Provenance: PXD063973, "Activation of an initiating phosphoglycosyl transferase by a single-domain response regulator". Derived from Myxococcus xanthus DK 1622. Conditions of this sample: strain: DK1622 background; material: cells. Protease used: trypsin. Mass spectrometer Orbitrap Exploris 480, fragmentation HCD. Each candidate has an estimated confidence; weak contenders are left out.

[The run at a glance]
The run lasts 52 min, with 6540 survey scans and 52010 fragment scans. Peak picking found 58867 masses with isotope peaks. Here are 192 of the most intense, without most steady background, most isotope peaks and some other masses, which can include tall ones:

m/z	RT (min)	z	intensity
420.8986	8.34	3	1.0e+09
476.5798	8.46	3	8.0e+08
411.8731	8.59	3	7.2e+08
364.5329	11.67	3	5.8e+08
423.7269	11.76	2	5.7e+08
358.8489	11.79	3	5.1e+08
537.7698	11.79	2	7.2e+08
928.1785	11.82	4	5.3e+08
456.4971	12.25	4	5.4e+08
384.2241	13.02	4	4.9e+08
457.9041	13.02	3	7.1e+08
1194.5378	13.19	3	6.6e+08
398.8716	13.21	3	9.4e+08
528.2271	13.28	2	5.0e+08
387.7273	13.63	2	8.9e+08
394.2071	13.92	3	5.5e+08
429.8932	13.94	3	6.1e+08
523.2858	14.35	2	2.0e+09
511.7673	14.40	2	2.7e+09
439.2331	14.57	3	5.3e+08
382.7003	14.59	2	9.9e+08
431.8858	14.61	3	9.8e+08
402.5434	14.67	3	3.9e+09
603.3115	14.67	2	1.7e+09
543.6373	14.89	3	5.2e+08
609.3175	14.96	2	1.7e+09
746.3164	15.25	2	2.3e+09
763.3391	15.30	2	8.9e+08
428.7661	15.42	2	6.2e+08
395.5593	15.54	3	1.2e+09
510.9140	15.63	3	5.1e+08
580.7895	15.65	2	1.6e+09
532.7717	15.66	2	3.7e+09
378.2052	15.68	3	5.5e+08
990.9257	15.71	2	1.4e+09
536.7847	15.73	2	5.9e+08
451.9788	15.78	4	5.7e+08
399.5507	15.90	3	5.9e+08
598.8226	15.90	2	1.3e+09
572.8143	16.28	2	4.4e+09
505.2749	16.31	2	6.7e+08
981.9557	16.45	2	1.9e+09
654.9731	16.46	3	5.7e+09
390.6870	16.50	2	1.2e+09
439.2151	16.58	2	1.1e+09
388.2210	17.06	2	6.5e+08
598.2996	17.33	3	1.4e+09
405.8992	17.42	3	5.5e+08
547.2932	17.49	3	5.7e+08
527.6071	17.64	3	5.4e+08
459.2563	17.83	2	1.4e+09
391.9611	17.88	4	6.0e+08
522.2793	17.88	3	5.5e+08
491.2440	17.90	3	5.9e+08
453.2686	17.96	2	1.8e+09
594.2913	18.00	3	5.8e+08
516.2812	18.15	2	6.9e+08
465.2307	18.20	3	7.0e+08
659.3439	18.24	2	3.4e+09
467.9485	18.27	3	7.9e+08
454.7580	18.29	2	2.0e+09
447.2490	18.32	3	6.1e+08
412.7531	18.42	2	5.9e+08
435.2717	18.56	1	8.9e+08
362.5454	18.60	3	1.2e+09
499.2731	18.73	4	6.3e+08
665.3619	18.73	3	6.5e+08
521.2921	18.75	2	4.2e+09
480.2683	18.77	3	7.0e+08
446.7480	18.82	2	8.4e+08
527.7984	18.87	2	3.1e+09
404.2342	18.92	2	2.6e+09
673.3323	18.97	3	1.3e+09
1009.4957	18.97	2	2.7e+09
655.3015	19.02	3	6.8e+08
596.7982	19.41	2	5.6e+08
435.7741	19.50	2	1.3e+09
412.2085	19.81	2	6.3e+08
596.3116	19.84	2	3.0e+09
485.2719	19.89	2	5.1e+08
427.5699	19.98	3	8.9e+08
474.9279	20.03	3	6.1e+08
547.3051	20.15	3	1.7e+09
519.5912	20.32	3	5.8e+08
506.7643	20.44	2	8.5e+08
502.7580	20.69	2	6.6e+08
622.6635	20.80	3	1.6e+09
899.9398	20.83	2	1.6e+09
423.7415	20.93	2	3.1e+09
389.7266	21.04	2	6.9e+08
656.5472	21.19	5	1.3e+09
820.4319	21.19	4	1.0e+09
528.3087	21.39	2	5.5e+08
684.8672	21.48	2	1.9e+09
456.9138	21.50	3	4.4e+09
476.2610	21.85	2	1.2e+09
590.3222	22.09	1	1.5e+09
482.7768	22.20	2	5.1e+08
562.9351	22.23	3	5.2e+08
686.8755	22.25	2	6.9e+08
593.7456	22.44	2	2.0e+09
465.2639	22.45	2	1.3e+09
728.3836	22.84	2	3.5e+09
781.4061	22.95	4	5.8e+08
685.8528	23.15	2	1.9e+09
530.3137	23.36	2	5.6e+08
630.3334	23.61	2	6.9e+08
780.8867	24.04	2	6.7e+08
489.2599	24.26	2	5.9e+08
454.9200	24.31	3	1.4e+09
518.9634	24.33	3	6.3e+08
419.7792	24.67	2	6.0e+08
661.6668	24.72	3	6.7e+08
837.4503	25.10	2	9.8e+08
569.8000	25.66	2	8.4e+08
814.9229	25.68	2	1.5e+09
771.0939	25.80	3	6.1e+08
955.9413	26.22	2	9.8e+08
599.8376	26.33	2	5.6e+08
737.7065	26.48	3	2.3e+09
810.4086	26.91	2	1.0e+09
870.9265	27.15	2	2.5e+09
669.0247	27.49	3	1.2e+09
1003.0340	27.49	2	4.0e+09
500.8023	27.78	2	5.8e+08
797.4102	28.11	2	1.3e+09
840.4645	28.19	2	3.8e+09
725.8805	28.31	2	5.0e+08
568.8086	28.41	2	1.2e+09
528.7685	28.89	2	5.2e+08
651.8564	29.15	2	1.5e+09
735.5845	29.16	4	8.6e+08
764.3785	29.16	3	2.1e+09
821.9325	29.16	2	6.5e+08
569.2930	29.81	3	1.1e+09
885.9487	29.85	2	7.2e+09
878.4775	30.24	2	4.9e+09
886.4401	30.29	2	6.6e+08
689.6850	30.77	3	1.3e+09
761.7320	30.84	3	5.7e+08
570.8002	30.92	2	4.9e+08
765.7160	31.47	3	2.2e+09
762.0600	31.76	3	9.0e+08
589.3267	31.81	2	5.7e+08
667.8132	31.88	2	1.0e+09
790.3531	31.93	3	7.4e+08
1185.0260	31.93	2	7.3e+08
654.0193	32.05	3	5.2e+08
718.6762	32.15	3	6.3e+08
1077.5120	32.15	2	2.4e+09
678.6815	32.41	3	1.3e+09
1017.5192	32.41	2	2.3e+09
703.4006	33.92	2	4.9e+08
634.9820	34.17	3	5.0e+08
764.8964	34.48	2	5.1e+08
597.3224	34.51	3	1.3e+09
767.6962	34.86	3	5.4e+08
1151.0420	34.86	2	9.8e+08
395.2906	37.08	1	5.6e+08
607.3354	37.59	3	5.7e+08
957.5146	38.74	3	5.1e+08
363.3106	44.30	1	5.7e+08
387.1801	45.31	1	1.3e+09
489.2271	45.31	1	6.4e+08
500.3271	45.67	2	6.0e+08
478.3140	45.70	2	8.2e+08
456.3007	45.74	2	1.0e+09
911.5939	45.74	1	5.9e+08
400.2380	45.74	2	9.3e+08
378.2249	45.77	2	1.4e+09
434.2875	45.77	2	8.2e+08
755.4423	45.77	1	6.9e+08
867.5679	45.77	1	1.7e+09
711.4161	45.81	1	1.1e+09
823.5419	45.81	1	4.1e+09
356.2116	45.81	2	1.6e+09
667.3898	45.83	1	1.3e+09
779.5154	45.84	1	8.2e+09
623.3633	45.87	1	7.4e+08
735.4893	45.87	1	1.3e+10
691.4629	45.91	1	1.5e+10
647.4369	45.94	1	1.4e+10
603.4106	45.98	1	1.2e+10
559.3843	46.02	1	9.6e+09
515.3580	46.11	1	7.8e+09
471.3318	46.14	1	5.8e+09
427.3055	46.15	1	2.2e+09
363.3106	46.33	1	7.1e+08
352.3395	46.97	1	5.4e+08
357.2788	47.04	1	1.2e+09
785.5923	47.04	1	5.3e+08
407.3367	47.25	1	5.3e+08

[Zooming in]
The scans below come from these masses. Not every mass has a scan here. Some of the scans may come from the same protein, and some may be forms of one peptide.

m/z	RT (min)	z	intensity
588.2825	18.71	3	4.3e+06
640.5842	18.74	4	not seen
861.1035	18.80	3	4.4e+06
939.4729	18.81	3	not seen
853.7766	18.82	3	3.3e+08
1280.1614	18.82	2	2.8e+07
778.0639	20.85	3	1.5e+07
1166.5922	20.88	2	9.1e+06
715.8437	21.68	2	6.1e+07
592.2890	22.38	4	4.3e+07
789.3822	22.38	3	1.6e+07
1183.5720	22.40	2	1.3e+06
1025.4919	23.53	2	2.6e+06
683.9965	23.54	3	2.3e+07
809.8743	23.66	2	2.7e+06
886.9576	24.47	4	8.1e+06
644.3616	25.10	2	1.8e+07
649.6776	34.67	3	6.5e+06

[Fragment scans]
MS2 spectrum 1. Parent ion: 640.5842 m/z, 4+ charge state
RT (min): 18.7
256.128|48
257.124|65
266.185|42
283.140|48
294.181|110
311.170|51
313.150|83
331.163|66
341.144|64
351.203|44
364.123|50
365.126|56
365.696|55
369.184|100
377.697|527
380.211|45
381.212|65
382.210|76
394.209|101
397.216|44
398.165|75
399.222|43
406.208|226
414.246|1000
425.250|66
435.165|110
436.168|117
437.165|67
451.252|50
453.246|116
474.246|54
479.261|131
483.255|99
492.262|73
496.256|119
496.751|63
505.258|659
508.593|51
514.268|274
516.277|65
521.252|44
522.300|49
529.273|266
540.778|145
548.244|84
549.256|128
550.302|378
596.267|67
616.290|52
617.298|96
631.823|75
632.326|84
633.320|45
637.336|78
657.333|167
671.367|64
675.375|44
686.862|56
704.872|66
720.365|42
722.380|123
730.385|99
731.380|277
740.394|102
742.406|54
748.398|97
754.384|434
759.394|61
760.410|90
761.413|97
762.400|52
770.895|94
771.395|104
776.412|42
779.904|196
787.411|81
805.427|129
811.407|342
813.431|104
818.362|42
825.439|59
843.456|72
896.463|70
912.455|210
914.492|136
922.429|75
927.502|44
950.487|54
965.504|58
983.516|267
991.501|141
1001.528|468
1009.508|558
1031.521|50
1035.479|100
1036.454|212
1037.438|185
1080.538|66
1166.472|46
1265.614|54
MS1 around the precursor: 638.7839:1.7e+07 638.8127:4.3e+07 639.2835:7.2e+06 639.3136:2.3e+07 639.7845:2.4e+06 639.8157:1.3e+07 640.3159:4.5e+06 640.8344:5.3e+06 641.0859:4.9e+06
Peak annotations: 414.25: y4+, 529.27: y5+, 657.33: y6+, 754.38: y7+, 377.70: y7++, 811.41: y8+, 406.21: y8++, 912.46: y9+, 1009.51: y10+, 505.26: y10++, 1080.54: y11+, 540.78: y11++, 1265.61: y14+, 633.32: y14++, 731.38: y16++, 779.90: y17++, 331.16: b4+, 516.28: b6+, 914.49: b10+, 1001.53: b11+, 704.87: b16++, 740.39: b17++, 397.22: y4-NH3+, 369.18: y7-NH3++, 991.50: y10-H2O+, 496.26: y10-H2O++, 722.38: y16-H2O++, 770.90: y17-H2O++, 771.40: y17-NH3++, 313.15: b4-H2O+, 983.52: b11-H2O+, 492.26: b11-H2O++, 256.13: internal-PTG, 257.12: internal-GGAA, 283.14: internal-GPQ, 294.18: internal-PPV, 311.17: internal-PVGG, 341.14: internal-PQD, 351.20: internal-PPVG, 381.21: internal-SPPV, 382.21: internal-PVGGA, 398.17: internal-GPQD, 399.22: internal-PSLT, 453.25: internal-PVGGAA, 479.26: internal-PPVGGA, 596.27: internal-PTGPQD
Proposed sequence: ASTAGKPSLTSPPVGGAAPTGPQDPAAR (confidence 0.99)
Source protein: Uncharacterized protein (MXAN_7390, Q1CVS6)

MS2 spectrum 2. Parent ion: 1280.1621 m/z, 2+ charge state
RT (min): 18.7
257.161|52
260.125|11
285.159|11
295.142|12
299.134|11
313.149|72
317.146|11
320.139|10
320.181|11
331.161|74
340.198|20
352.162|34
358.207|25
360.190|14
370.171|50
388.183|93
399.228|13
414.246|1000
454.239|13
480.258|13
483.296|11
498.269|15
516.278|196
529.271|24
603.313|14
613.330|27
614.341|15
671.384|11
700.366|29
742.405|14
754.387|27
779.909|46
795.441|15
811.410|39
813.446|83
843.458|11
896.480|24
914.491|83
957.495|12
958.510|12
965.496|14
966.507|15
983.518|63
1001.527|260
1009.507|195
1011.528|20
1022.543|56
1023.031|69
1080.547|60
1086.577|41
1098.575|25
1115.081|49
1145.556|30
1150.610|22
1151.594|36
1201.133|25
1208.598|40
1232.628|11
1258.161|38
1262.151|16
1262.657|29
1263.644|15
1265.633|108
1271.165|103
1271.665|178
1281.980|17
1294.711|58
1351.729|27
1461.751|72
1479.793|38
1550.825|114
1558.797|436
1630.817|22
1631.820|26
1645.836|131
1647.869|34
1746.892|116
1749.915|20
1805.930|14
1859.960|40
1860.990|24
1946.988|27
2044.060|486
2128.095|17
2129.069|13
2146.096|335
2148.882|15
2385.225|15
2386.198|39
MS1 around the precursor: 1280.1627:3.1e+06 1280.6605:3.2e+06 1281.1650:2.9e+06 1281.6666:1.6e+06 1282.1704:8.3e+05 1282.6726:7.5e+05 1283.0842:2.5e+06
Same neutral mass as scan 1, at another charge and at about the same time. Shared peaks include scan 1's y4+, y5+, y7+, y8+, y10+, y11+, y14+ and y17++.
Peak annotations: 414.25: y4+, 529.27: y5+, 754.39: y7+, 811.41: y8+, 1009.51: y10+, 1080.55: y11+, 1151.59: y12+, 1208.60: y13+, 1265.63: y14+, 1461.75: y16+, 1558.80: y17+, 779.91: y17++, 1645.84: y18+, 1746.89: y19+, 1859.96: y20+, 1946.99: y21+, 2044.06: y22+, 1022.54: y22++, 1086.58: y23++, 1115.08: y24++, 1150.61: y25++, 1201.13: y26++, 260.13: b3+, 331.16: b4+, 388.18: b5+, 516.28: b6+, 613.33: b7+, 700.37: b8+, 813.45: b9+, 914.49: b10+, 1001.53: b11+, 1098.58: b12+, 1294.71: b14+, 1351.73: b15+, 1479.79: b17+, 1550.83: b18+, 1647.87: b19+, 1805.93: b21+, 2146.10: b24+, 2385.23: b27+, 965.50: y21-NH3++, 313.15: b4-H2O+, 370.17: b5-H2O+, 498.27: b6-H2O+, 795.44: b9-H2O+, 896.48: b10-H2O+, 983.52: b11-H2O+, 1630.82: b19-NH3+, 2128.10: b24-H2O+, 2129.07: b24-NH3+, 360.19: a5+, 1271.17: precursor-H2O++, 1271.67: precursor-NH3++, 257.16: internal-AGK, 285.16: internal-VGGA, 317.15: internal-STAG, 358.21: internal-TAGK, 399.23: internal-PSLT, 1631.82: b19-NH3+ isotope
Proposed sequence: ASTAGKPSLTSPPVGGAAPTGPQDPAAR (confidence 0.99)
Source protein: Uncharacterized protein (MXAN_7390, Q1CVS6)

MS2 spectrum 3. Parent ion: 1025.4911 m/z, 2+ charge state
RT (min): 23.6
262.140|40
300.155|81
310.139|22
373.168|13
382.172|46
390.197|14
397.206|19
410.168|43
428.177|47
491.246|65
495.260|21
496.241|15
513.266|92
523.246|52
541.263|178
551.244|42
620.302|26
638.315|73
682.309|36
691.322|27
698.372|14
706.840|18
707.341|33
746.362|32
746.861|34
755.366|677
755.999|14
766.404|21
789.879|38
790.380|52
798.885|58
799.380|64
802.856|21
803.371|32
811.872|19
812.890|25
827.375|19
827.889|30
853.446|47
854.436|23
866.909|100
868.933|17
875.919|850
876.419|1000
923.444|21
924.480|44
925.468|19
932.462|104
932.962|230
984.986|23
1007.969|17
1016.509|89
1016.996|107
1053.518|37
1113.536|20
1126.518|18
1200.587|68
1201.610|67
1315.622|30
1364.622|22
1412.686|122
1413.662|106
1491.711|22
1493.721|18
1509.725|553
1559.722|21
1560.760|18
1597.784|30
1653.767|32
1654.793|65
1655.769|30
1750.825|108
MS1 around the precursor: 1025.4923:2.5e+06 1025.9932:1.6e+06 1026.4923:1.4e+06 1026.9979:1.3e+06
Peak annotations: 262.14: y2+, 390.20: y3+, 491.25: y4+, 766.40: y6+, 853.45: y7+, 924.48: y8+, 1053.52: y9+, 1200.59: y10+, 1315.62: y11+, 1509.73: y13+, 755.37: y13++, 798.89: y14++, 1653.77: y15+, 1750.83: y16+, 875.92: y16++, 932.46: y17++, 300.16: b3+, 397.21: b4+, 541.26: b6+, 638.32: b7+, 1126.52: b11+, 1412.69: b14+, 706.84: b14++, 1559.72: b15+, 373.17: y3-NH3+, 1491.71: y13-H2O+, 746.36: y13-H2O++, 746.86: y13-NH3++, 789.88: y14-H2O++, 790.38: y14-NH3++, 866.91: y16-H2O++, 923.44: y17-H2O++, 523.25: b6-H2O+, 620.30: b7-H2O+, 513.27: a6+, 1017.00: precursor-NH3++, 310.14: internal-PPD, 551.24: internal-PGSPPD, 799.38: y14++ isotope, 876.42: y16++ isotope, 932.96: y17++ isotope
Proposed sequence: GELPGSPPDFEASKFTQDK (confidence 0.99)
Source protein: Uncharacterized protein (MXAN_7390, Q1CVS6)

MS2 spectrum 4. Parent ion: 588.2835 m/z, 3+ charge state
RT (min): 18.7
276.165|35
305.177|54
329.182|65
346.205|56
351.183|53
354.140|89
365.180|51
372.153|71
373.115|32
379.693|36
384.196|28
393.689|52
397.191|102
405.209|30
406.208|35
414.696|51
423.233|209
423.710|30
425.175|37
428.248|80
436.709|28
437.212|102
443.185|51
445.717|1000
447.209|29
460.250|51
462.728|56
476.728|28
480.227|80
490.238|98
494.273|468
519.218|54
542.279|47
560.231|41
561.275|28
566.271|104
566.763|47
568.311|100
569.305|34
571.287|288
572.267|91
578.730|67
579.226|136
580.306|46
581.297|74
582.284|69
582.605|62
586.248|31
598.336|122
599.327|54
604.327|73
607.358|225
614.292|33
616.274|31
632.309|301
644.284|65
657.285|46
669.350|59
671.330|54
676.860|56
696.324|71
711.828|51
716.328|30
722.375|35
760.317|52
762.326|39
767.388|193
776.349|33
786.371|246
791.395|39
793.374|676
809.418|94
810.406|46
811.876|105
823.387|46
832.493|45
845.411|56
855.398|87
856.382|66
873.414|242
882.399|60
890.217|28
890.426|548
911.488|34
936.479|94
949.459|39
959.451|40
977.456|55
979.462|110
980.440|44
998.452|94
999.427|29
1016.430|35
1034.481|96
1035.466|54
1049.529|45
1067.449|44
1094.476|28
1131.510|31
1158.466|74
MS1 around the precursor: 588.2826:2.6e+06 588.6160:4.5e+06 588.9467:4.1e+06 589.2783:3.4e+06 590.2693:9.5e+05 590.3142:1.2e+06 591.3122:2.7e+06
Peak annotations: 305.18: y3+, 581.30: y5+, 696.32: y6+, 793.37: y7+, 397.19: y7++, 890.43: y8+, 445.72: y8++, 977.46: y9+, 1034.48: y10+, 566.27: y11++, 519.22: b5+, 632.31: b6+, 365.18: b7++, 786.37: b8+, 393.69: b8++, 873.41: b9+, 437.21: b9++, 776.35: y7-NH3+, 436.71: y8-H2O++, 959.45: y9-H2O+, 480.23: y9-H2O++, 568.31: b6-CH4SO+, 614.29: b6-H2O+, 809.42: b9-CH4SO+, 855.40: b9-H2O+, 856.38: b9-NH3+, 476.73: b10-H2O++, 582.28: precursor-H2O+++, 582.61: precursor-NH3+++, 428.25: internal-KGEL, 560.23: internal-PDFEA, 586.25: internal-PPDFE, 657.29: internal-PPDFEA
Proposed sequence: GM[Oxidation]KGELPGSPPDFEASK (confidence 0.99)
Source protein: Uncharacterized protein (MXAN_7390, Q1CVS6)

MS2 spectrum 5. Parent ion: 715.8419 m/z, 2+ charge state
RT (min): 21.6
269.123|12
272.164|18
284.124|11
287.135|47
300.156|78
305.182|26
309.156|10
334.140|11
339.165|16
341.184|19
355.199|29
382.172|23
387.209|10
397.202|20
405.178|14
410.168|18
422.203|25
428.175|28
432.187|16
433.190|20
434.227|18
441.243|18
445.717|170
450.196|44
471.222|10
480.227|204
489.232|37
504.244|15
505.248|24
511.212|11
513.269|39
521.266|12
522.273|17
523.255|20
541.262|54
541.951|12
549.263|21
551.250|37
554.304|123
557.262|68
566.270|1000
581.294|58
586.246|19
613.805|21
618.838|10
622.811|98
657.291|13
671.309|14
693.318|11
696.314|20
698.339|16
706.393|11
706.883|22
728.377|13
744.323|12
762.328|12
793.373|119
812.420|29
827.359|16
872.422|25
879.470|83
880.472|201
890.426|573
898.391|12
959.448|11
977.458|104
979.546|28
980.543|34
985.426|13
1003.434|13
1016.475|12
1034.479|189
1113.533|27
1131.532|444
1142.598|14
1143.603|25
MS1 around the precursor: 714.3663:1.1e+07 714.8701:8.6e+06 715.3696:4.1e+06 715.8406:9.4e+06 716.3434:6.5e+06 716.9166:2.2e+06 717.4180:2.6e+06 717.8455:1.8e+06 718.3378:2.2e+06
Compared with scan 3, the neutral mass is about 619.30 Da lighter. Shared peaks include that scan's b3+ and b6+. Moved by the same mass: scan 3's y8+ to 305.18 (y3+ here), y9+ to 434.23 (y4+ here), y10+ to 581.29 (y5+ here), y11+ to 696.31 (y6+ here), y13+ to 890.43 (y8+ here).
Peak annotations: 305.18: y3+, 434.23: y4+, 581.29: y5+, 696.31: y6+, 793.37: y7+, 890.43: y8+, 445.72: y8++, 977.46: y9+, 489.23: y9++, 1034.48: y10+, 1131.53: y11+, 566.27: y11++, 622.81: y12++, 300.16: b3+, 541.26: b6+, 872.42: y8-H2O+, 959.45: y9-H2O+, 480.23: y9-H2O++, 1016.48: y10-H2O+, 557.26: y11-H2O++, 613.81: y12-H2O++, 523.26: b6-H2O+, 272.16: a3+, 513.27: a6+, 339.17: internal-PGSP, 355.20: internal-LPGS, 551.25: internal-PGSPPD, 657.29: internal-PPDFEA
Proposed sequence: GELPGSPPDFEASK (confidence 0.99)
Source protein: Uncharacterized protein (MXAN_7390, Q1CVS6)
Probably mixed in: SGAAYVPLDPGQPR (2+), giving 287.14: b4+, 450.20: b5+, 549.26: b6+, 554.30: y5+, 879.47: y8+

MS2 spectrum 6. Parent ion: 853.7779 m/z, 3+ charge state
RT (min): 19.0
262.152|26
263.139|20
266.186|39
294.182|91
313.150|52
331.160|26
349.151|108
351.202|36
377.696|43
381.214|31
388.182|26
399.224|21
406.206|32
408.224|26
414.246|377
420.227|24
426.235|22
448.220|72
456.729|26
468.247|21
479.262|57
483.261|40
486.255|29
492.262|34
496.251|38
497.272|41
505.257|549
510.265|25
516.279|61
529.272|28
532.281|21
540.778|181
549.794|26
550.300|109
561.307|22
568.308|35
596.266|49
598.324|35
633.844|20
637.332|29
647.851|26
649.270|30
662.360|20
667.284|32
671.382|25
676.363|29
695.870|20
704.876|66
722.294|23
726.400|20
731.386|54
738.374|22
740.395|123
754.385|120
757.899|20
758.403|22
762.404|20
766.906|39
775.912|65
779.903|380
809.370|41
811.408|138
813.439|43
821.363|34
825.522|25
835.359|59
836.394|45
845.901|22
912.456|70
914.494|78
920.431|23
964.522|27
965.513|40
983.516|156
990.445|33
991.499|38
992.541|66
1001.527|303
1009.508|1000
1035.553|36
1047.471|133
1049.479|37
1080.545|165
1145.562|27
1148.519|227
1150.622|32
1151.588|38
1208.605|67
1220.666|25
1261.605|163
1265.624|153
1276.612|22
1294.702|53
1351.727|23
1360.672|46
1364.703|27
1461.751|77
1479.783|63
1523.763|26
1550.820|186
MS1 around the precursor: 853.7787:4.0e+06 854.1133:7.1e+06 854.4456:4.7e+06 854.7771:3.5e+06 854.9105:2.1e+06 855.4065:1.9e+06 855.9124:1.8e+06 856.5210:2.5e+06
Same neutral mass as scan 2, at another charge and at about the same time. Shared peaks include scan 2's y8+, y10+, y11+, y12+, y13+, y14+, y16+ and y17++.
Peak annotations: 414.25: y4+, 529.27: y5+, 754.39: y7+, 377.70: y7++, 811.41: y8+, 406.21: y8++, 912.46: y9+, 456.73: y9++, 1009.51: y10+, 505.26: y10++, 1080.55: y11+, 540.78: y11++, 1151.59: y12+, 1208.61: y13+, 1265.62: y14+, 1364.70: y15+, 1461.75: y16+, 779.90: y17++, 331.16: b4+, 388.18: b5+, 516.28: b6+, 914.49: b10+, 1001.53: b11+, 549.79: b12++, 598.32: b13++, 1294.70: b14+, 647.85: b14++, 1351.73: b15+, 676.36: b15++, 704.88: b16++, 1479.78: b17+, 740.40: b17++, 1550.82: b18+, 775.91: b18++, 448.22: y9-NH3++, 991.50: y10-H2O+, 496.25: y10-H2O++, 313.15: b4-H2O+, 983.52: b11-H2O+, 492.26: b11-H2O++, 695.87: b16-H2O++, 766.91: b18-H2O++, 294.18: internal-PPV, 351.20: internal-PPVG, 381.21: internal-SPPV, 399.22: internal-PSLT, 408.22: internal-PPVGG, 479.26: internal-PPVGGA, 486.26: internal-PSLTS, 596.27: internal-PTGPQD
Proposed sequence: ASTAGKPSLTSPPVGGAAPTGPQDPAAR (confidence 0.99)
Source protein: Uncharacterized protein (MXAN_7390, Q1CVS6)

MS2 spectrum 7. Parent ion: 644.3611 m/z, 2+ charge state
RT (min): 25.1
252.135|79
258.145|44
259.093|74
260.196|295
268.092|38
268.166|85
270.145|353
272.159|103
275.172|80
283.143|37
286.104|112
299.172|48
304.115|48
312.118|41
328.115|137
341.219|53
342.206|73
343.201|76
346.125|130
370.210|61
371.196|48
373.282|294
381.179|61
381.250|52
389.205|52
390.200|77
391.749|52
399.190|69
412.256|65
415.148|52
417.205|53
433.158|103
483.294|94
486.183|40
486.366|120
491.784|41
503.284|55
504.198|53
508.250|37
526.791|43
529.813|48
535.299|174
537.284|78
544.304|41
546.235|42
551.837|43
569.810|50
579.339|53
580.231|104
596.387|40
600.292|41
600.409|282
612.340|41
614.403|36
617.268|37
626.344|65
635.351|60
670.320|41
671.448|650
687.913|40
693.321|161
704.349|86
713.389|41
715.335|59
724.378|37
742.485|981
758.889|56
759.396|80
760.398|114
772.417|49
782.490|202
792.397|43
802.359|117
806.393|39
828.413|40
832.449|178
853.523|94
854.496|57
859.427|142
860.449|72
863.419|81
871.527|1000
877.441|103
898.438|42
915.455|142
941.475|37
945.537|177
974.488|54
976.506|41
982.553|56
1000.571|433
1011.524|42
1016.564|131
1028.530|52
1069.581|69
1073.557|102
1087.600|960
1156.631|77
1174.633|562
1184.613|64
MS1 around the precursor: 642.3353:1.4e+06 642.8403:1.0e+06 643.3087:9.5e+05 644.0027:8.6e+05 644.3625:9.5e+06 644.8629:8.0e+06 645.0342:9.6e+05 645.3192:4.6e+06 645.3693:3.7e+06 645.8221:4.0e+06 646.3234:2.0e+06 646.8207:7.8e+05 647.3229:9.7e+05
Peak annotations: 260.20: y2+, 373.28: y3+, 486.37: y4+, 600.41: y5+, 671.45: y6+, 742.49: y7+, 871.53: y8+, 1000.57: y9+, 1087.60: y10+, 544.30: y10++, 1174.63: y11+, 802.36: b8+, 1028.53: b10+, 853.52: y8-H2O+, 854.50: y8-NH3+, 982.55: y9-H2O+, 491.78: y9-H2O++, 535.30: y10-H2O++, 1156.63: y11-H2O+, 270.15: b3-H2O+, 399.19: b4-H2O+, 259.09: internal-EE, 286.10: internal-SSE-H2O, 299.17: internal-ANI, 304.12: internal-SSE, 328.12: internal-SEE-H2O, 341.22: internal-NIL, 346.13: internal-SEE, 370.21: internal-AANI, 412.26: internal-ANIL, 433.16: internal-SSEE
Proposed sequence: LSSEEAANILIK (confidence 0.99)
Source protein: Uncharacterized protein (MXAN_7390, Q1CVS6)

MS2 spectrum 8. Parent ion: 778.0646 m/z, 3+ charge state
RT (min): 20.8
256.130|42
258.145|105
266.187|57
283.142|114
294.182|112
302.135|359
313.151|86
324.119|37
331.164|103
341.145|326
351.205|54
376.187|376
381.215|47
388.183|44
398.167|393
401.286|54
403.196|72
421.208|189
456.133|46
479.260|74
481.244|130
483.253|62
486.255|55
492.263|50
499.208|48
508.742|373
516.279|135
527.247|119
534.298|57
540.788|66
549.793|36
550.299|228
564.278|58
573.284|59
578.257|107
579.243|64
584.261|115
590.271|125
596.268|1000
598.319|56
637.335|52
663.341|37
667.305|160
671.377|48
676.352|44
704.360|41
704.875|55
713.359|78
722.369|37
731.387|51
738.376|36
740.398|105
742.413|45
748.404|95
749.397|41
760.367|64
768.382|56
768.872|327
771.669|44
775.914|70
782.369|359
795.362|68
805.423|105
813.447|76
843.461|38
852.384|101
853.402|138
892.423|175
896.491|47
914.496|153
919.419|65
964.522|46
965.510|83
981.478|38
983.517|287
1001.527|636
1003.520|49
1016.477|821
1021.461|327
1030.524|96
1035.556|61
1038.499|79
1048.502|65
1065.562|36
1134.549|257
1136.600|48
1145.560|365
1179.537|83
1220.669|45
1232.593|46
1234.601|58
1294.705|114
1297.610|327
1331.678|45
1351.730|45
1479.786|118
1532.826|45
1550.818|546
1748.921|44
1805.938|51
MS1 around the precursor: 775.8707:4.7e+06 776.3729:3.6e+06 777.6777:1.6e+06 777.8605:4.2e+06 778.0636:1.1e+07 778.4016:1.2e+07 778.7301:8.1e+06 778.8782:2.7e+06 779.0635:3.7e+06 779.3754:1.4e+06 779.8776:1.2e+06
Compared with scan 1, the neutral mass is about 227.14 Da lighter. The peaks in common include that scan's b4+, b6+, b10+, b11+, b16++ and b17++. Shifted by that mass: that scan's y5+ to 302.14 (y3+ here), y7+ to 527.25 (y5+ here), y8+ to 584.26 (y6+ here), y10+ to 782.37 (y8+ here), y11+ to 853.40 (y9+ here).
Peak annotations: 302.14: y3+, 527.25: y5+, 584.26: y6+, 782.37: y8+, 853.40: y9+, 981.48: y11+, 1038.50: y12+, 1234.60: y14+, 1331.68: y15+, 331.16: b4+, 388.18: b5+, 516.28: b6+, 813.45: b9+, 914.50: b10+, 1001.53: b11+, 549.79: b12++, 598.32: b13++, 1294.71: b14+, 1351.73: b15+, 704.88: b16++, 1479.79: b17+, 740.40: b17++, 1550.82: b18+, 775.91: b18++, 1748.92: b20+, 1805.94: b21+, 667.31: y7-H2O+, 1021.46: y12-NH3+, 313.15: b4-H2O+, 896.49: b10-H2O+, 983.52: b11-H2O+, 492.26: b11-H2O++, 540.79: b12-H2O++, 731.39: b17-H2O++, 1532.83: b18-H2O+, 256.13: internal-PTG, 283.14: internal-GPQ, 294.18: internal-PPV, 341.15: internal-PQD, 351.21: internal-PPVG, 381.22: internal-SPPV, 398.17: internal-GPQD, 479.26: internal-PPVGGA, 481.24: internal-PTGPQ, 486.26: internal-PSLTS, 596.27: internal-PTGPQD
Proposed sequence: ASTAGKPSLTSPPVGGAAPTGPQDPA (confidence 0.99)
Source protein: Uncharacterized protein (MXAN_7390, Q1CVS6)

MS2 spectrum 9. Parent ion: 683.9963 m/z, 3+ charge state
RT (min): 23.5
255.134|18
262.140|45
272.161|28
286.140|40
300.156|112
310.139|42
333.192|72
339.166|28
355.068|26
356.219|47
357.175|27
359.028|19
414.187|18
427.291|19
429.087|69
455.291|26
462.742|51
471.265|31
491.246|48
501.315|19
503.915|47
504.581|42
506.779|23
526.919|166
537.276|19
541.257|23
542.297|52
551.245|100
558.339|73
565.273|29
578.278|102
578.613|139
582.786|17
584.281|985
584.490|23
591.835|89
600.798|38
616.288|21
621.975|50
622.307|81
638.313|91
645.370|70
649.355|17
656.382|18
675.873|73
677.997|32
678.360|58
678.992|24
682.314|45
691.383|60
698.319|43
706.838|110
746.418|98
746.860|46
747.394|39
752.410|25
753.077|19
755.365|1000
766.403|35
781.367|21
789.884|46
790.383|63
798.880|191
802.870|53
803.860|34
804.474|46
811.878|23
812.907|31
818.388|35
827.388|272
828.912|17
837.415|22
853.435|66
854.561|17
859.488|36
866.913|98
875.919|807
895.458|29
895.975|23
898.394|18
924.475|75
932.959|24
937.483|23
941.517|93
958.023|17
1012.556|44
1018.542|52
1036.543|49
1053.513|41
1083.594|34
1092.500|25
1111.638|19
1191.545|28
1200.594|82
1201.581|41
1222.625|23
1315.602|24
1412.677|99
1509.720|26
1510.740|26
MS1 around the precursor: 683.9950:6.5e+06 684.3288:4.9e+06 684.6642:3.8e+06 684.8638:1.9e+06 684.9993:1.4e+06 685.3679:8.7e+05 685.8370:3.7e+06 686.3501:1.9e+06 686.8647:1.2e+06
The same neutral mass as scan 3, at another charge and at about the same time. Shared peaks include scan 3's y8+, y9+, y10+, y11+, y13+, y13++, y14++ and y16++.
Peak annotations: 262.14: y2+, 491.25: y4+, 766.40: y6+, 853.44: y7+, 924.48: y8+, 462.74: y8++, 1053.51: y9+, 1200.59: y10+, 600.80: y10++, 1315.60: y11+, 1509.72: y13+, 755.37: y13++, 798.88: y14++, 827.39: y15++, 875.92: y16++, 584.28: y16+++, 621.98: y17+++, 300.16: b3+, 541.26: b6+, 638.31: b7+, 1412.68: b14+, 706.84: b14++, 746.86: y13-NH3++, 789.88: y14-H2O++, 818.39: y15-H2O++, 866.91: y16-H2O++, 698.32: b14-NH3++, 272.16: a3+, 678.00: precursor-H2O+++, 310.14: internal-PPD, 339.17: internal-PGSP, 551.25: internal-PGSPPD, 622.31: y17+++ isotope, 790.38: y14-H2O++ isotope
Proposed sequence: GELPGSPPDFEASKFTQDK (confidence 0.99)
Source protein: Uncharacterized protein (MXAN_7390, Q1CVS6)
Probably mixed in: ADVAAHITGTVWK (2+), giving 286.14: b3+, 333.19: y2+, 357.18: b4+, 565.27: b6+, 678.36: b7+, 941.52: y8+, 1012.56: y9+, 1036.54: b11+, 1083.59: y10+, 1222.63: b12+

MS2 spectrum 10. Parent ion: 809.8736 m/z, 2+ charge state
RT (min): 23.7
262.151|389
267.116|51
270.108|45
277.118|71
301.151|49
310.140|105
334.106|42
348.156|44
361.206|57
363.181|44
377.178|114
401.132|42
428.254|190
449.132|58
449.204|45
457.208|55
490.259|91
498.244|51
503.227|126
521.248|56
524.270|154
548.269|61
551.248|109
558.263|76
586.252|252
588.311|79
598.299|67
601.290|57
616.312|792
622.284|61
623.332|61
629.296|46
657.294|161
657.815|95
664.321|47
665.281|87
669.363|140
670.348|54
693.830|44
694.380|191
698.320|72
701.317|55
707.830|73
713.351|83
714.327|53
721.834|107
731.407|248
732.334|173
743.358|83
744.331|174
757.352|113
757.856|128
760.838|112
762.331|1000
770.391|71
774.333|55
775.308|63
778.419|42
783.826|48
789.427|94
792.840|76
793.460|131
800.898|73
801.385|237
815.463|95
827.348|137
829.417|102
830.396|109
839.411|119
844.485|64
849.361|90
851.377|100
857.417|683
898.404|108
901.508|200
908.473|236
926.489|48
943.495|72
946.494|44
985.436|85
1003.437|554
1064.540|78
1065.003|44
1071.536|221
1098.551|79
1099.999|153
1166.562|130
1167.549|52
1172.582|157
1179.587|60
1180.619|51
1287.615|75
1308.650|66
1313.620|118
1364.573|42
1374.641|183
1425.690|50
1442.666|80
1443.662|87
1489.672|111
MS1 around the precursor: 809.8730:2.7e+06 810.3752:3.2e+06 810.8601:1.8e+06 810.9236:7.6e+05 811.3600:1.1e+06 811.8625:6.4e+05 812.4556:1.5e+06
Peak annotations: 665.28: y6+, 762.33: y7+, 849.36: y8+, 1003.44: y10+, 503.23: b5+, 616.31: b6+, 770.39: b8+, 857.42: b9+, 1166.56: b12+, 1313.62: b13+, 1442.67: b14+, 721.83: b14++, 757.35: b15++, 985.44: y10-H2O+, 598.30: b6-H2O+, 839.41: b9-H2O+, 310.14: internal-PPD, 348.16: internal-FEA, 457.21: internal-PPDF, 551.25: internal-PGSPPD, 586.25: internal-PPDFE, 757.86: b15++ isotope, 1443.66: b14+ isotope
Proposed sequence: GMKGELPGSPPDFEAS (confidence 0.99)
Source protein: Uncharacterized protein (MXAN_7390, Q1CVS6)

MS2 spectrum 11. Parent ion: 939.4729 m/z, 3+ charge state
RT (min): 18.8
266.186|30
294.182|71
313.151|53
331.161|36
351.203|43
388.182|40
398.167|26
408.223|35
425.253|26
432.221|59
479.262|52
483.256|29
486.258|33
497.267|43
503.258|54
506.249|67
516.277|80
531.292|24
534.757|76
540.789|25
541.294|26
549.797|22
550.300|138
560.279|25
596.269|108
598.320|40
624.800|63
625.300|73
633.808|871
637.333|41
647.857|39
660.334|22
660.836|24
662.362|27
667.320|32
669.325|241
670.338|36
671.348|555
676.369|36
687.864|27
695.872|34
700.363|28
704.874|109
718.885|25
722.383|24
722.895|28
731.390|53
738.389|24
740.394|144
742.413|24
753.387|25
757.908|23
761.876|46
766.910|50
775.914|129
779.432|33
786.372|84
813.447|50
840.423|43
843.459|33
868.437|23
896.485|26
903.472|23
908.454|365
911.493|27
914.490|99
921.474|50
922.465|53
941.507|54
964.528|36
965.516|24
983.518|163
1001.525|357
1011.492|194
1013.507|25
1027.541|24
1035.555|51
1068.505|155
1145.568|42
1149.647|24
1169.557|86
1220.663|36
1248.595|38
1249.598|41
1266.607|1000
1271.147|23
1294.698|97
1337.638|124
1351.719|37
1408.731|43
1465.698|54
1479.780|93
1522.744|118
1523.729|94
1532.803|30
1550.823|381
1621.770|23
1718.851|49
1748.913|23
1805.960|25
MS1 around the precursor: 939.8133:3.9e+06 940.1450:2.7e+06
Compared with scan 6, this peptide measures about 257.09 Da heavier. The peaks in common include scan 6's b14++, b15+, b15++, b16++, b17+, b17++, b18+ and b18++. Moved by the same mass, divided by the ion's charge: that scan's y5+ to 786.37 (y7+ here), y7+ to 1011.49 (y9+ here), y7++ to 506.25 (y9++ here), y8+ to 1068.51 (y10+ here), y8++ to 534.76 (y10++ here).
Peak annotations: 432.22: y3+, 503.26: y4+, 671.35: y6+, 786.37: y7+, 1011.49: y9+, 506.25: y9++, 1068.51: y10+, 534.76: y10++, 1169.56: y11+, 1266.61: y12+, 633.81: y12++, 1337.64: y13+, 669.33: y13++, 1465.70: y15+, 761.88: y16++, 1718.85: y18+, 908.45: y19++, 331.16: b4+, 388.18: b5+, 516.28: b6+, 700.36: b8+, 813.45: b9+, 914.49: b10+, 1001.53: b11+, 549.80: b12++, 598.32: b13++, 1294.70: b14+, 647.86: b14++, 1351.72: b15+, 676.37: b15++, 1408.73: b16+, 704.87: b16++, 1479.78: b17+, 740.39: b17++, 1550.82: b18+, 775.91: b18++, 1748.91: b20+, 1805.96: b21+, 903.47: b21++, 1271.15: b28++, 1248.60: y12-H2O+, 624.80: y12-H2O++, 625.30: y12-NH3++, 313.15: b4-H2O+, 896.49: b10-H2O+, 983.52: b11-H2O+, 540.79: b12-H2O++, 695.87: b16-H2O++, 731.39: b17-H2O++, 1532.80: b18-H2O+, 766.91: b18-H2O++, 294.18: internal-PPV, 351.20: internal-PPVG, 398.17: internal-GPQD, 408.22: internal-PPVGG, 479.26: internal-PPVGGA, 486.26: internal-PSLTS, 596.27: internal-PTGPQD, 541.29: b12-H2O++ isotope, 1249.60: y12-H2O+ isotope
Proposed sequence: ASTAGKPSLTSPPVGGAAPTGPQDPAARQE (confidence 0.99)
Source protein: Uncharacterized protein (MXAN_7390, Q1CVS6)

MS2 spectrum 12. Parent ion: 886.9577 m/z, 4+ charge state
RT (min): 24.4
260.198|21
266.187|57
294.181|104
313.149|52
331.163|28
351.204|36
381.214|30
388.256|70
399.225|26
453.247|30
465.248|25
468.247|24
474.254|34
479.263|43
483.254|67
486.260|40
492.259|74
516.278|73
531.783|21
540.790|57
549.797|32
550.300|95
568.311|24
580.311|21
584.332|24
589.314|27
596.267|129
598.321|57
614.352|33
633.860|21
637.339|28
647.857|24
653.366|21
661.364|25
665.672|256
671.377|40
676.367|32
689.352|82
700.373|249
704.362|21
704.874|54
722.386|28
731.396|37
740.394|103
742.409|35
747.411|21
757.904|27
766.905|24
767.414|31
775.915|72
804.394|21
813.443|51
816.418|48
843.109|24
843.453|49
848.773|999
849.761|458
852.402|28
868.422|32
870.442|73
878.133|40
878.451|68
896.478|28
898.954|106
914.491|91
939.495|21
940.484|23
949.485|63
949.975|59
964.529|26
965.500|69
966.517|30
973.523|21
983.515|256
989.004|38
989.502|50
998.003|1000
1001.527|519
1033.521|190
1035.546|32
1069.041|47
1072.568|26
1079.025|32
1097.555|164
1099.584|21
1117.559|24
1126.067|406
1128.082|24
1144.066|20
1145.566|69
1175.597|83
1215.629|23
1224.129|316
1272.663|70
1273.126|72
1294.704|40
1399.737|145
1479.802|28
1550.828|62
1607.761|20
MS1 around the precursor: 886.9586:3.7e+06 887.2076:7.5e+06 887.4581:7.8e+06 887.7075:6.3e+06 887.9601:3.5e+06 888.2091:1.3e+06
Against scan 11, this peptide measures about 728.40 Da heavier. Recurring here: that scan's b14+, b14++, b15++, b16++, b17+, b17++, b18+ and b18++. Moved by the same mass, divided by the ion's charge: scan 11's y6+ to 1399.74 (y12+ here), y9++ to 870.44 (y15++ here), y10++ to 898.95 (y16++ here), y12++ to 998.00 (y18++ here), y13++ to 1033.52 (y19++ here).
Peak annotations: 260.20: y2+, 388.26: y3+, 747.41: y6+, 1399.74: y12+, 870.44: y15++, 898.95: y16++, 949.49: y17++, 998.00: y18++, 665.67: y18+++, 1033.52: y19++, 689.35: y19+++, 1069.04: y20++, 1097.56: y21++, 1126.07: y22++, 1175.60: y23++, 1224.13: y24++, 816.42: y24+++, 1272.66: y25++, 848.77: y25+++, 331.16: b4+, 516.28: b6+, 700.37: b8+, 813.44: b9+, 914.49: b10+, 1001.53: b11+, 549.80: b12++, 598.32: b13++, 1294.70: b14+, 647.86: b14++, 676.37: b15++, 704.87: b16++, 1479.80: b17+, 740.39: b17++, 1550.83: b18+, 775.92: b18++, 486.26: y4-NH3+, 940.48: y17-H2O++, 989.00: y18-H2O++, 989.50: y18-NH3++, 1117.56: y22-NH3++, 313.15: b4-H2O+, 896.48: b10-H2O+, 983.52: b11-H2O+, 492.26: b11-H2O++, 540.79: b12-H2O++, 589.31: b13-H2O++, 731.40: b17-H2O++, 766.91: b18-H2O++, 294.18: internal-PPV, 351.20: internal-PPVG, 381.21: internal-SPPV, 399.23: internal-PSLT, 453.25: internal-PVGGAA, 479.26: internal-PPVGGA, 596.27: internal-PTGPQD
Proposed sequence: ASTAGKPSLTSPPVGGAAPTGPQDPAARQELMDQLK (confidence 0.99)
Source protein: Uncharacterized protein (MXAN_7390, Q1CVS6)

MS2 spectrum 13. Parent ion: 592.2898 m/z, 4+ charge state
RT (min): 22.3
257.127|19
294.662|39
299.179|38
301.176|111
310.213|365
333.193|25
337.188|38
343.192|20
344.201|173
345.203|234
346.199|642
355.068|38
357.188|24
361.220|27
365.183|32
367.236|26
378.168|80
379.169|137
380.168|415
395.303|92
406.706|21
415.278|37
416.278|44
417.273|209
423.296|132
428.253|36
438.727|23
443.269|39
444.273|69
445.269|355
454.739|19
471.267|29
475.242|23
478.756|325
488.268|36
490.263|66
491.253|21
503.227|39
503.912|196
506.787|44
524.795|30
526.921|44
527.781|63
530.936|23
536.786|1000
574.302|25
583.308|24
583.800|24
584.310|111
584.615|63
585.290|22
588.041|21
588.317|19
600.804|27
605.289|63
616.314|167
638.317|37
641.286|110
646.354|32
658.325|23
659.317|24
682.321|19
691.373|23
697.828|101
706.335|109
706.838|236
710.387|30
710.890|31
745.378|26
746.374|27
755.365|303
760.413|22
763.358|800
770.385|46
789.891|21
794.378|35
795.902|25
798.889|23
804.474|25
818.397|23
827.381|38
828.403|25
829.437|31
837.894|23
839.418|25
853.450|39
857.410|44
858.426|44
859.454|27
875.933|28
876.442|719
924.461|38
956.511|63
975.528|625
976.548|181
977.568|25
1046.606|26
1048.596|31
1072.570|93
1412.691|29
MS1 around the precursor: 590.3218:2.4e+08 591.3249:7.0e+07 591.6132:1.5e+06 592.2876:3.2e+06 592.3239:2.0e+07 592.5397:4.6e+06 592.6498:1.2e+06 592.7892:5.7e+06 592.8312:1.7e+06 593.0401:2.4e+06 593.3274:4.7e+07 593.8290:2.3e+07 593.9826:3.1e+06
Relative to scan 3, the neutral mass is about 316.16 Da heavier. Shared peaks include that scan's y4+, y7+, y8+, y13++, y14++ and y16++. Shifted by that mass: scan 3's b3+ to 616.31 (b6+ here), b6+ to 857.41 (b9+ here).
Peak annotations: 491.25: y4+, 638.32: y5+, 853.45: y7+, 924.46: y8+, 600.80: y10++, 658.33: y11++, 1412.69: y12+, 706.84: y12++, 755.37: y13++, 503.91: y13+++, 798.89: y14++, 827.38: y15++, 875.93: y16++, 503.23: b5+, 616.31: b6+, 357.19: b7++, 770.39: b8+, 857.41: b9+, 697.83: y12-H2O++, 746.37: y13-H2O++, 789.89: y14-H2O++, 818.40: y15-H2O++, 839.42: b9-H2O+, 588.32: a6+, 588.04: precursor-NH3++++
Proposed sequence: GMKGELPGSPPDFEASKFTQDK (confidence 0.99)
Source protein: Uncharacterized protein (MXAN_7390, Q1CVS6)

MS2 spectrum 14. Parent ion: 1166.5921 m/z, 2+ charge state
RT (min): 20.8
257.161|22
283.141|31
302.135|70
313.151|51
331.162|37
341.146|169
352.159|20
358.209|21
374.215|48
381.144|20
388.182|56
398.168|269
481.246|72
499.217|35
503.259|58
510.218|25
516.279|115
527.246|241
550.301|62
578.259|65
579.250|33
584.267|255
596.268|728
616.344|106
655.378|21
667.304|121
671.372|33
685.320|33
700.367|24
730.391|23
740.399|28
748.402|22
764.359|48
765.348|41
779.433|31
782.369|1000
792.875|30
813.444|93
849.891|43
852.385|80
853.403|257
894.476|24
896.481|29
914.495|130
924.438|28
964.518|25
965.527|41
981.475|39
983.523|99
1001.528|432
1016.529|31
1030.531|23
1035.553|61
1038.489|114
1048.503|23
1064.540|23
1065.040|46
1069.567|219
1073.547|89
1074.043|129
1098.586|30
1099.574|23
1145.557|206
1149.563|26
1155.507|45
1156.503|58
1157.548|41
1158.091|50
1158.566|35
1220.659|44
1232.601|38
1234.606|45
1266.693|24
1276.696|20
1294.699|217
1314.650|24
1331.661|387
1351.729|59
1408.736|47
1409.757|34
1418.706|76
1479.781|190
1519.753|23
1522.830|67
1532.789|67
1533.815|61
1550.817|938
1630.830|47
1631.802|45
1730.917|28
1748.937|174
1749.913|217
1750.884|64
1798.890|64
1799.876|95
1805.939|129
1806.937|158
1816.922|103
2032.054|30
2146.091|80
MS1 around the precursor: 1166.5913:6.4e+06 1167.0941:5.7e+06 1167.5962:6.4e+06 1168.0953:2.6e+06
The same neutral mass as scan 8, in a different charge state and at about the same time. Shared peaks include scan 8's y5+, y6+, y8+, y9+, y11+, y12+, y14+ and y15+.
Peak annotations: 302.14: y3+, 527.25: y5+, 584.27: y6+, 685.32: y7+, 782.37: y8+, 853.40: y9+, 924.44: y10+, 981.48: y11+, 1038.49: y12+, 1234.61: y14+, 1331.66: y15+, 1418.71: y16+, 1519.75: y17+, 1816.92: y20+, 331.16: b4+, 388.18: b5+, 516.28: b6+, 700.37: b8+, 813.44: b9+, 914.50: b10+, 1001.53: b11+, 1098.59: b12+, 1294.70: b14+, 1351.73: b15+, 1408.74: b16+, 1479.78: b17+, 740.40: b17++, 1550.82: b18+, 1748.94: b20+, 1805.94: b21+, 2146.09: b24+, 1073.55: b24++, 510.22: y5-NH3+, 667.30: y7-H2O+, 764.36: y8-H2O+, 765.35: y8-NH3+, 1314.65: y15-NH3+, 1798.89: y20-H2O+, 1799.88: y20-NH3+, 313.15: b4-H2O+, 896.48: b10-H2O+, 983.52: b11-H2O+, 1276.70: b14-H2O+, 1532.79: b18-H2O+, 1533.82: b18-NH3+, 1630.83: b19-NH3+, 1730.92: b20-H2O+, 894.48: b21-H2O++, 1064.54: b24-H2O++, 1065.04: b24-NH3++, 1522.83: a18+, 1158.09: precursor-NH3++, 257.16: internal-AGK, 283.14: internal-GPQ, 341.15: internal-PQD, 358.21: internal-TAGK, 398.17: internal-GPQD, 596.27: internal-PTGPQD, 1074.04: b24++ isotope, 1806.94: b21+ isotope
Proposed sequence: ASTAGKPSLTSPPVGGAAPTGPQDPA (confidence 0.99)
Source protein: Uncharacterized protein (MXAN_7390, Q1CVS6)

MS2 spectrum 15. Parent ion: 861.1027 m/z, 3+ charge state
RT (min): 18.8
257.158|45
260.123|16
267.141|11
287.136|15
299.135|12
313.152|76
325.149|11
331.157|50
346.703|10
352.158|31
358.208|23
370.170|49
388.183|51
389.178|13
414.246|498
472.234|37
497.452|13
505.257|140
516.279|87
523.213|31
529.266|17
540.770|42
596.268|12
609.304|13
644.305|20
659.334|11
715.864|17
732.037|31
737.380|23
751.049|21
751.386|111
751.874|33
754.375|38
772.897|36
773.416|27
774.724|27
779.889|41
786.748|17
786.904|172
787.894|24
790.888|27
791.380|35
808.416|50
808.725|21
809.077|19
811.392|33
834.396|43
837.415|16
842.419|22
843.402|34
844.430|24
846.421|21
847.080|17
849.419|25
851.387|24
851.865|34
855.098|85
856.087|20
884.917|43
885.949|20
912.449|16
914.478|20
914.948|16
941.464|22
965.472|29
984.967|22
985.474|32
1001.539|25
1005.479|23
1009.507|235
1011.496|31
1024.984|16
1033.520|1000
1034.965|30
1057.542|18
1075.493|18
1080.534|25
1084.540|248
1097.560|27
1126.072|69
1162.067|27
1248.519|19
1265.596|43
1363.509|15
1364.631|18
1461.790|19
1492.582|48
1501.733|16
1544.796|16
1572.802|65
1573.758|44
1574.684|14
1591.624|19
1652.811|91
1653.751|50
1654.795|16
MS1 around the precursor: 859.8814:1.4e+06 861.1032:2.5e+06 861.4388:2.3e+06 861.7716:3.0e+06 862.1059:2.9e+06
Peak annotations: nothing assigned
Proposed sequence: none found

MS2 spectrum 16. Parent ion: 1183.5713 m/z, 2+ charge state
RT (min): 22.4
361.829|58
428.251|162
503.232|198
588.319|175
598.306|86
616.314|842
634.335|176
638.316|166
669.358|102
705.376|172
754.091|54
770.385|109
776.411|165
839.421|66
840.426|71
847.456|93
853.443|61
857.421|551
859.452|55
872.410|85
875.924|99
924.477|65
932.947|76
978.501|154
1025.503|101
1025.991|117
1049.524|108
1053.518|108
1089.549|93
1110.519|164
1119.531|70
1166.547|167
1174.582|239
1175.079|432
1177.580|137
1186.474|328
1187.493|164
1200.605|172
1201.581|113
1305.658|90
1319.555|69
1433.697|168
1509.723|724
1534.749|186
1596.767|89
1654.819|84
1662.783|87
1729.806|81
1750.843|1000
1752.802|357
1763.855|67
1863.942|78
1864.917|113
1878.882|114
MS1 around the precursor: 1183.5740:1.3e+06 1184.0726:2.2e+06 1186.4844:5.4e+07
The same neutral mass as scan 13, in a different charge state and at about the same time. Recurring here: scan 13's b5+, b6+, b8+, b9+, y5+, y7+, y8+ and y16++.
Peak annotations: 638.32: y5+, 853.44: y7+, 924.48: y8+, 1053.52: y9+, 1200.61: y10+, 1509.72: y13+, 1596.77: y14+, 1750.84: y16+, 875.92: y16++, 1863.94: y17+, 1025.50: y19++, 1089.55: y20++, 503.23: b5+, 616.31: b6+, 770.39: b8+, 857.42: b9+, 1166.55: b12+, 1110.52: b21++, 598.31: b6-H2O+, 839.42: b9-H2O+, 588.32: a6+, 1174.58: precursor-H2O++, 1175.08: precursor-NH3++, 428.25: internal-KGEL, 840.43: b9-H2O+ isotope
Proposed sequence: GMKGELPGSPPDFEASKFTQDK (confidence 0.99)
Source protein: Uncharacterized protein (MXAN_7390, Q1CVS6)
Probably mixed in: METQDTQTQQQAMAAAGGITMR (2+), giving 634.34: y6+, 705.38: y7+, 776.41: y8+, 1049.52: y11+, 1177.58: y12+, 1319.56: b11+, 1433.70: y14+, 1534.75: y15+, 1763.86: y17+, 1878.88: y18+

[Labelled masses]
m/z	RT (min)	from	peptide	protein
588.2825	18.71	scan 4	GM[Oxidation]KGELPGSPPDFEASK	Uncharacterized protein (Q1CVS6)
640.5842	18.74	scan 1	ASTAGKPSLTSPPVGGAAPTGPQDPAAR	Uncharacterized protein (Q1CVS6)
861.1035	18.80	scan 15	not assigned	-
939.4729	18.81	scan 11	ASTAGKPSLTSPPVGGAAPTGPQDPAARQE	Uncharacterized protein (Q1CVS6)
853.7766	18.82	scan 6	ASTAGKPSLTSPPVGGAAPTGPQDPAAR	Uncharacterized protein (Q1CVS6)
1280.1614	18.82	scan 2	ASTAGKPSLTSPPVGGAAPTGPQDPAAR	Uncharacterized protein (Q1CVS6)
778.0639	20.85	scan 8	ASTAGKPSLTSPPVGGAAPTGPQDPA	Uncharacterized protein (Q1CVS6)
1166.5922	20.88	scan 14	ASTAGKPSLTSPPVGGAAPTGPQDPA	Uncharacterized protein (Q1CVS6)
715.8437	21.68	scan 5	GELPGSPPDFEASK	Uncharacterized protein (Q1CVS6)
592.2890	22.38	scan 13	GMKGELPGSPPDFEASKFTQDK	Uncharacterized protein (Q1CVS6)
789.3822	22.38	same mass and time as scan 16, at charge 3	GMKGELPGSPPDFEASKFTQDK	Uncharacterized protein (Q1CVS6)
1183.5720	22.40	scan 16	GMKGELPGSPPDFEASKFTQDK	Uncharacterized protein (Q1CVS6)
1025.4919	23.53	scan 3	GELPGSPPDFEASKFTQDK	Uncharacterized protein (Q1CVS6)
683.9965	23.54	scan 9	GELPGSPPDFEASKFTQDK	Uncharacterized protein (Q1CVS6)
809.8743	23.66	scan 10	GMKGELPGSPPDFEAS	Uncharacterized protein (Q1CVS6)
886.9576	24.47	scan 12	ASTAGKPSLTSPPVGGAAPTGPQDPAARQELMDQLK	Uncharacterized protein (Q1CVS6)
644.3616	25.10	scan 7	LSSEEAANILIK	Uncharacterized protein (Q1CVS6)
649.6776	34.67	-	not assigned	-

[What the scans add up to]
- Scans 1, 2, 3, 4, 5, 6, 7, 8, 9, 10, 11, 12, 13, 14 and 16: 10 peptides of Uncharacterized protein (MXAN_7390, Q1CVS6). These scans cover residues 98-167 of its 176 residues.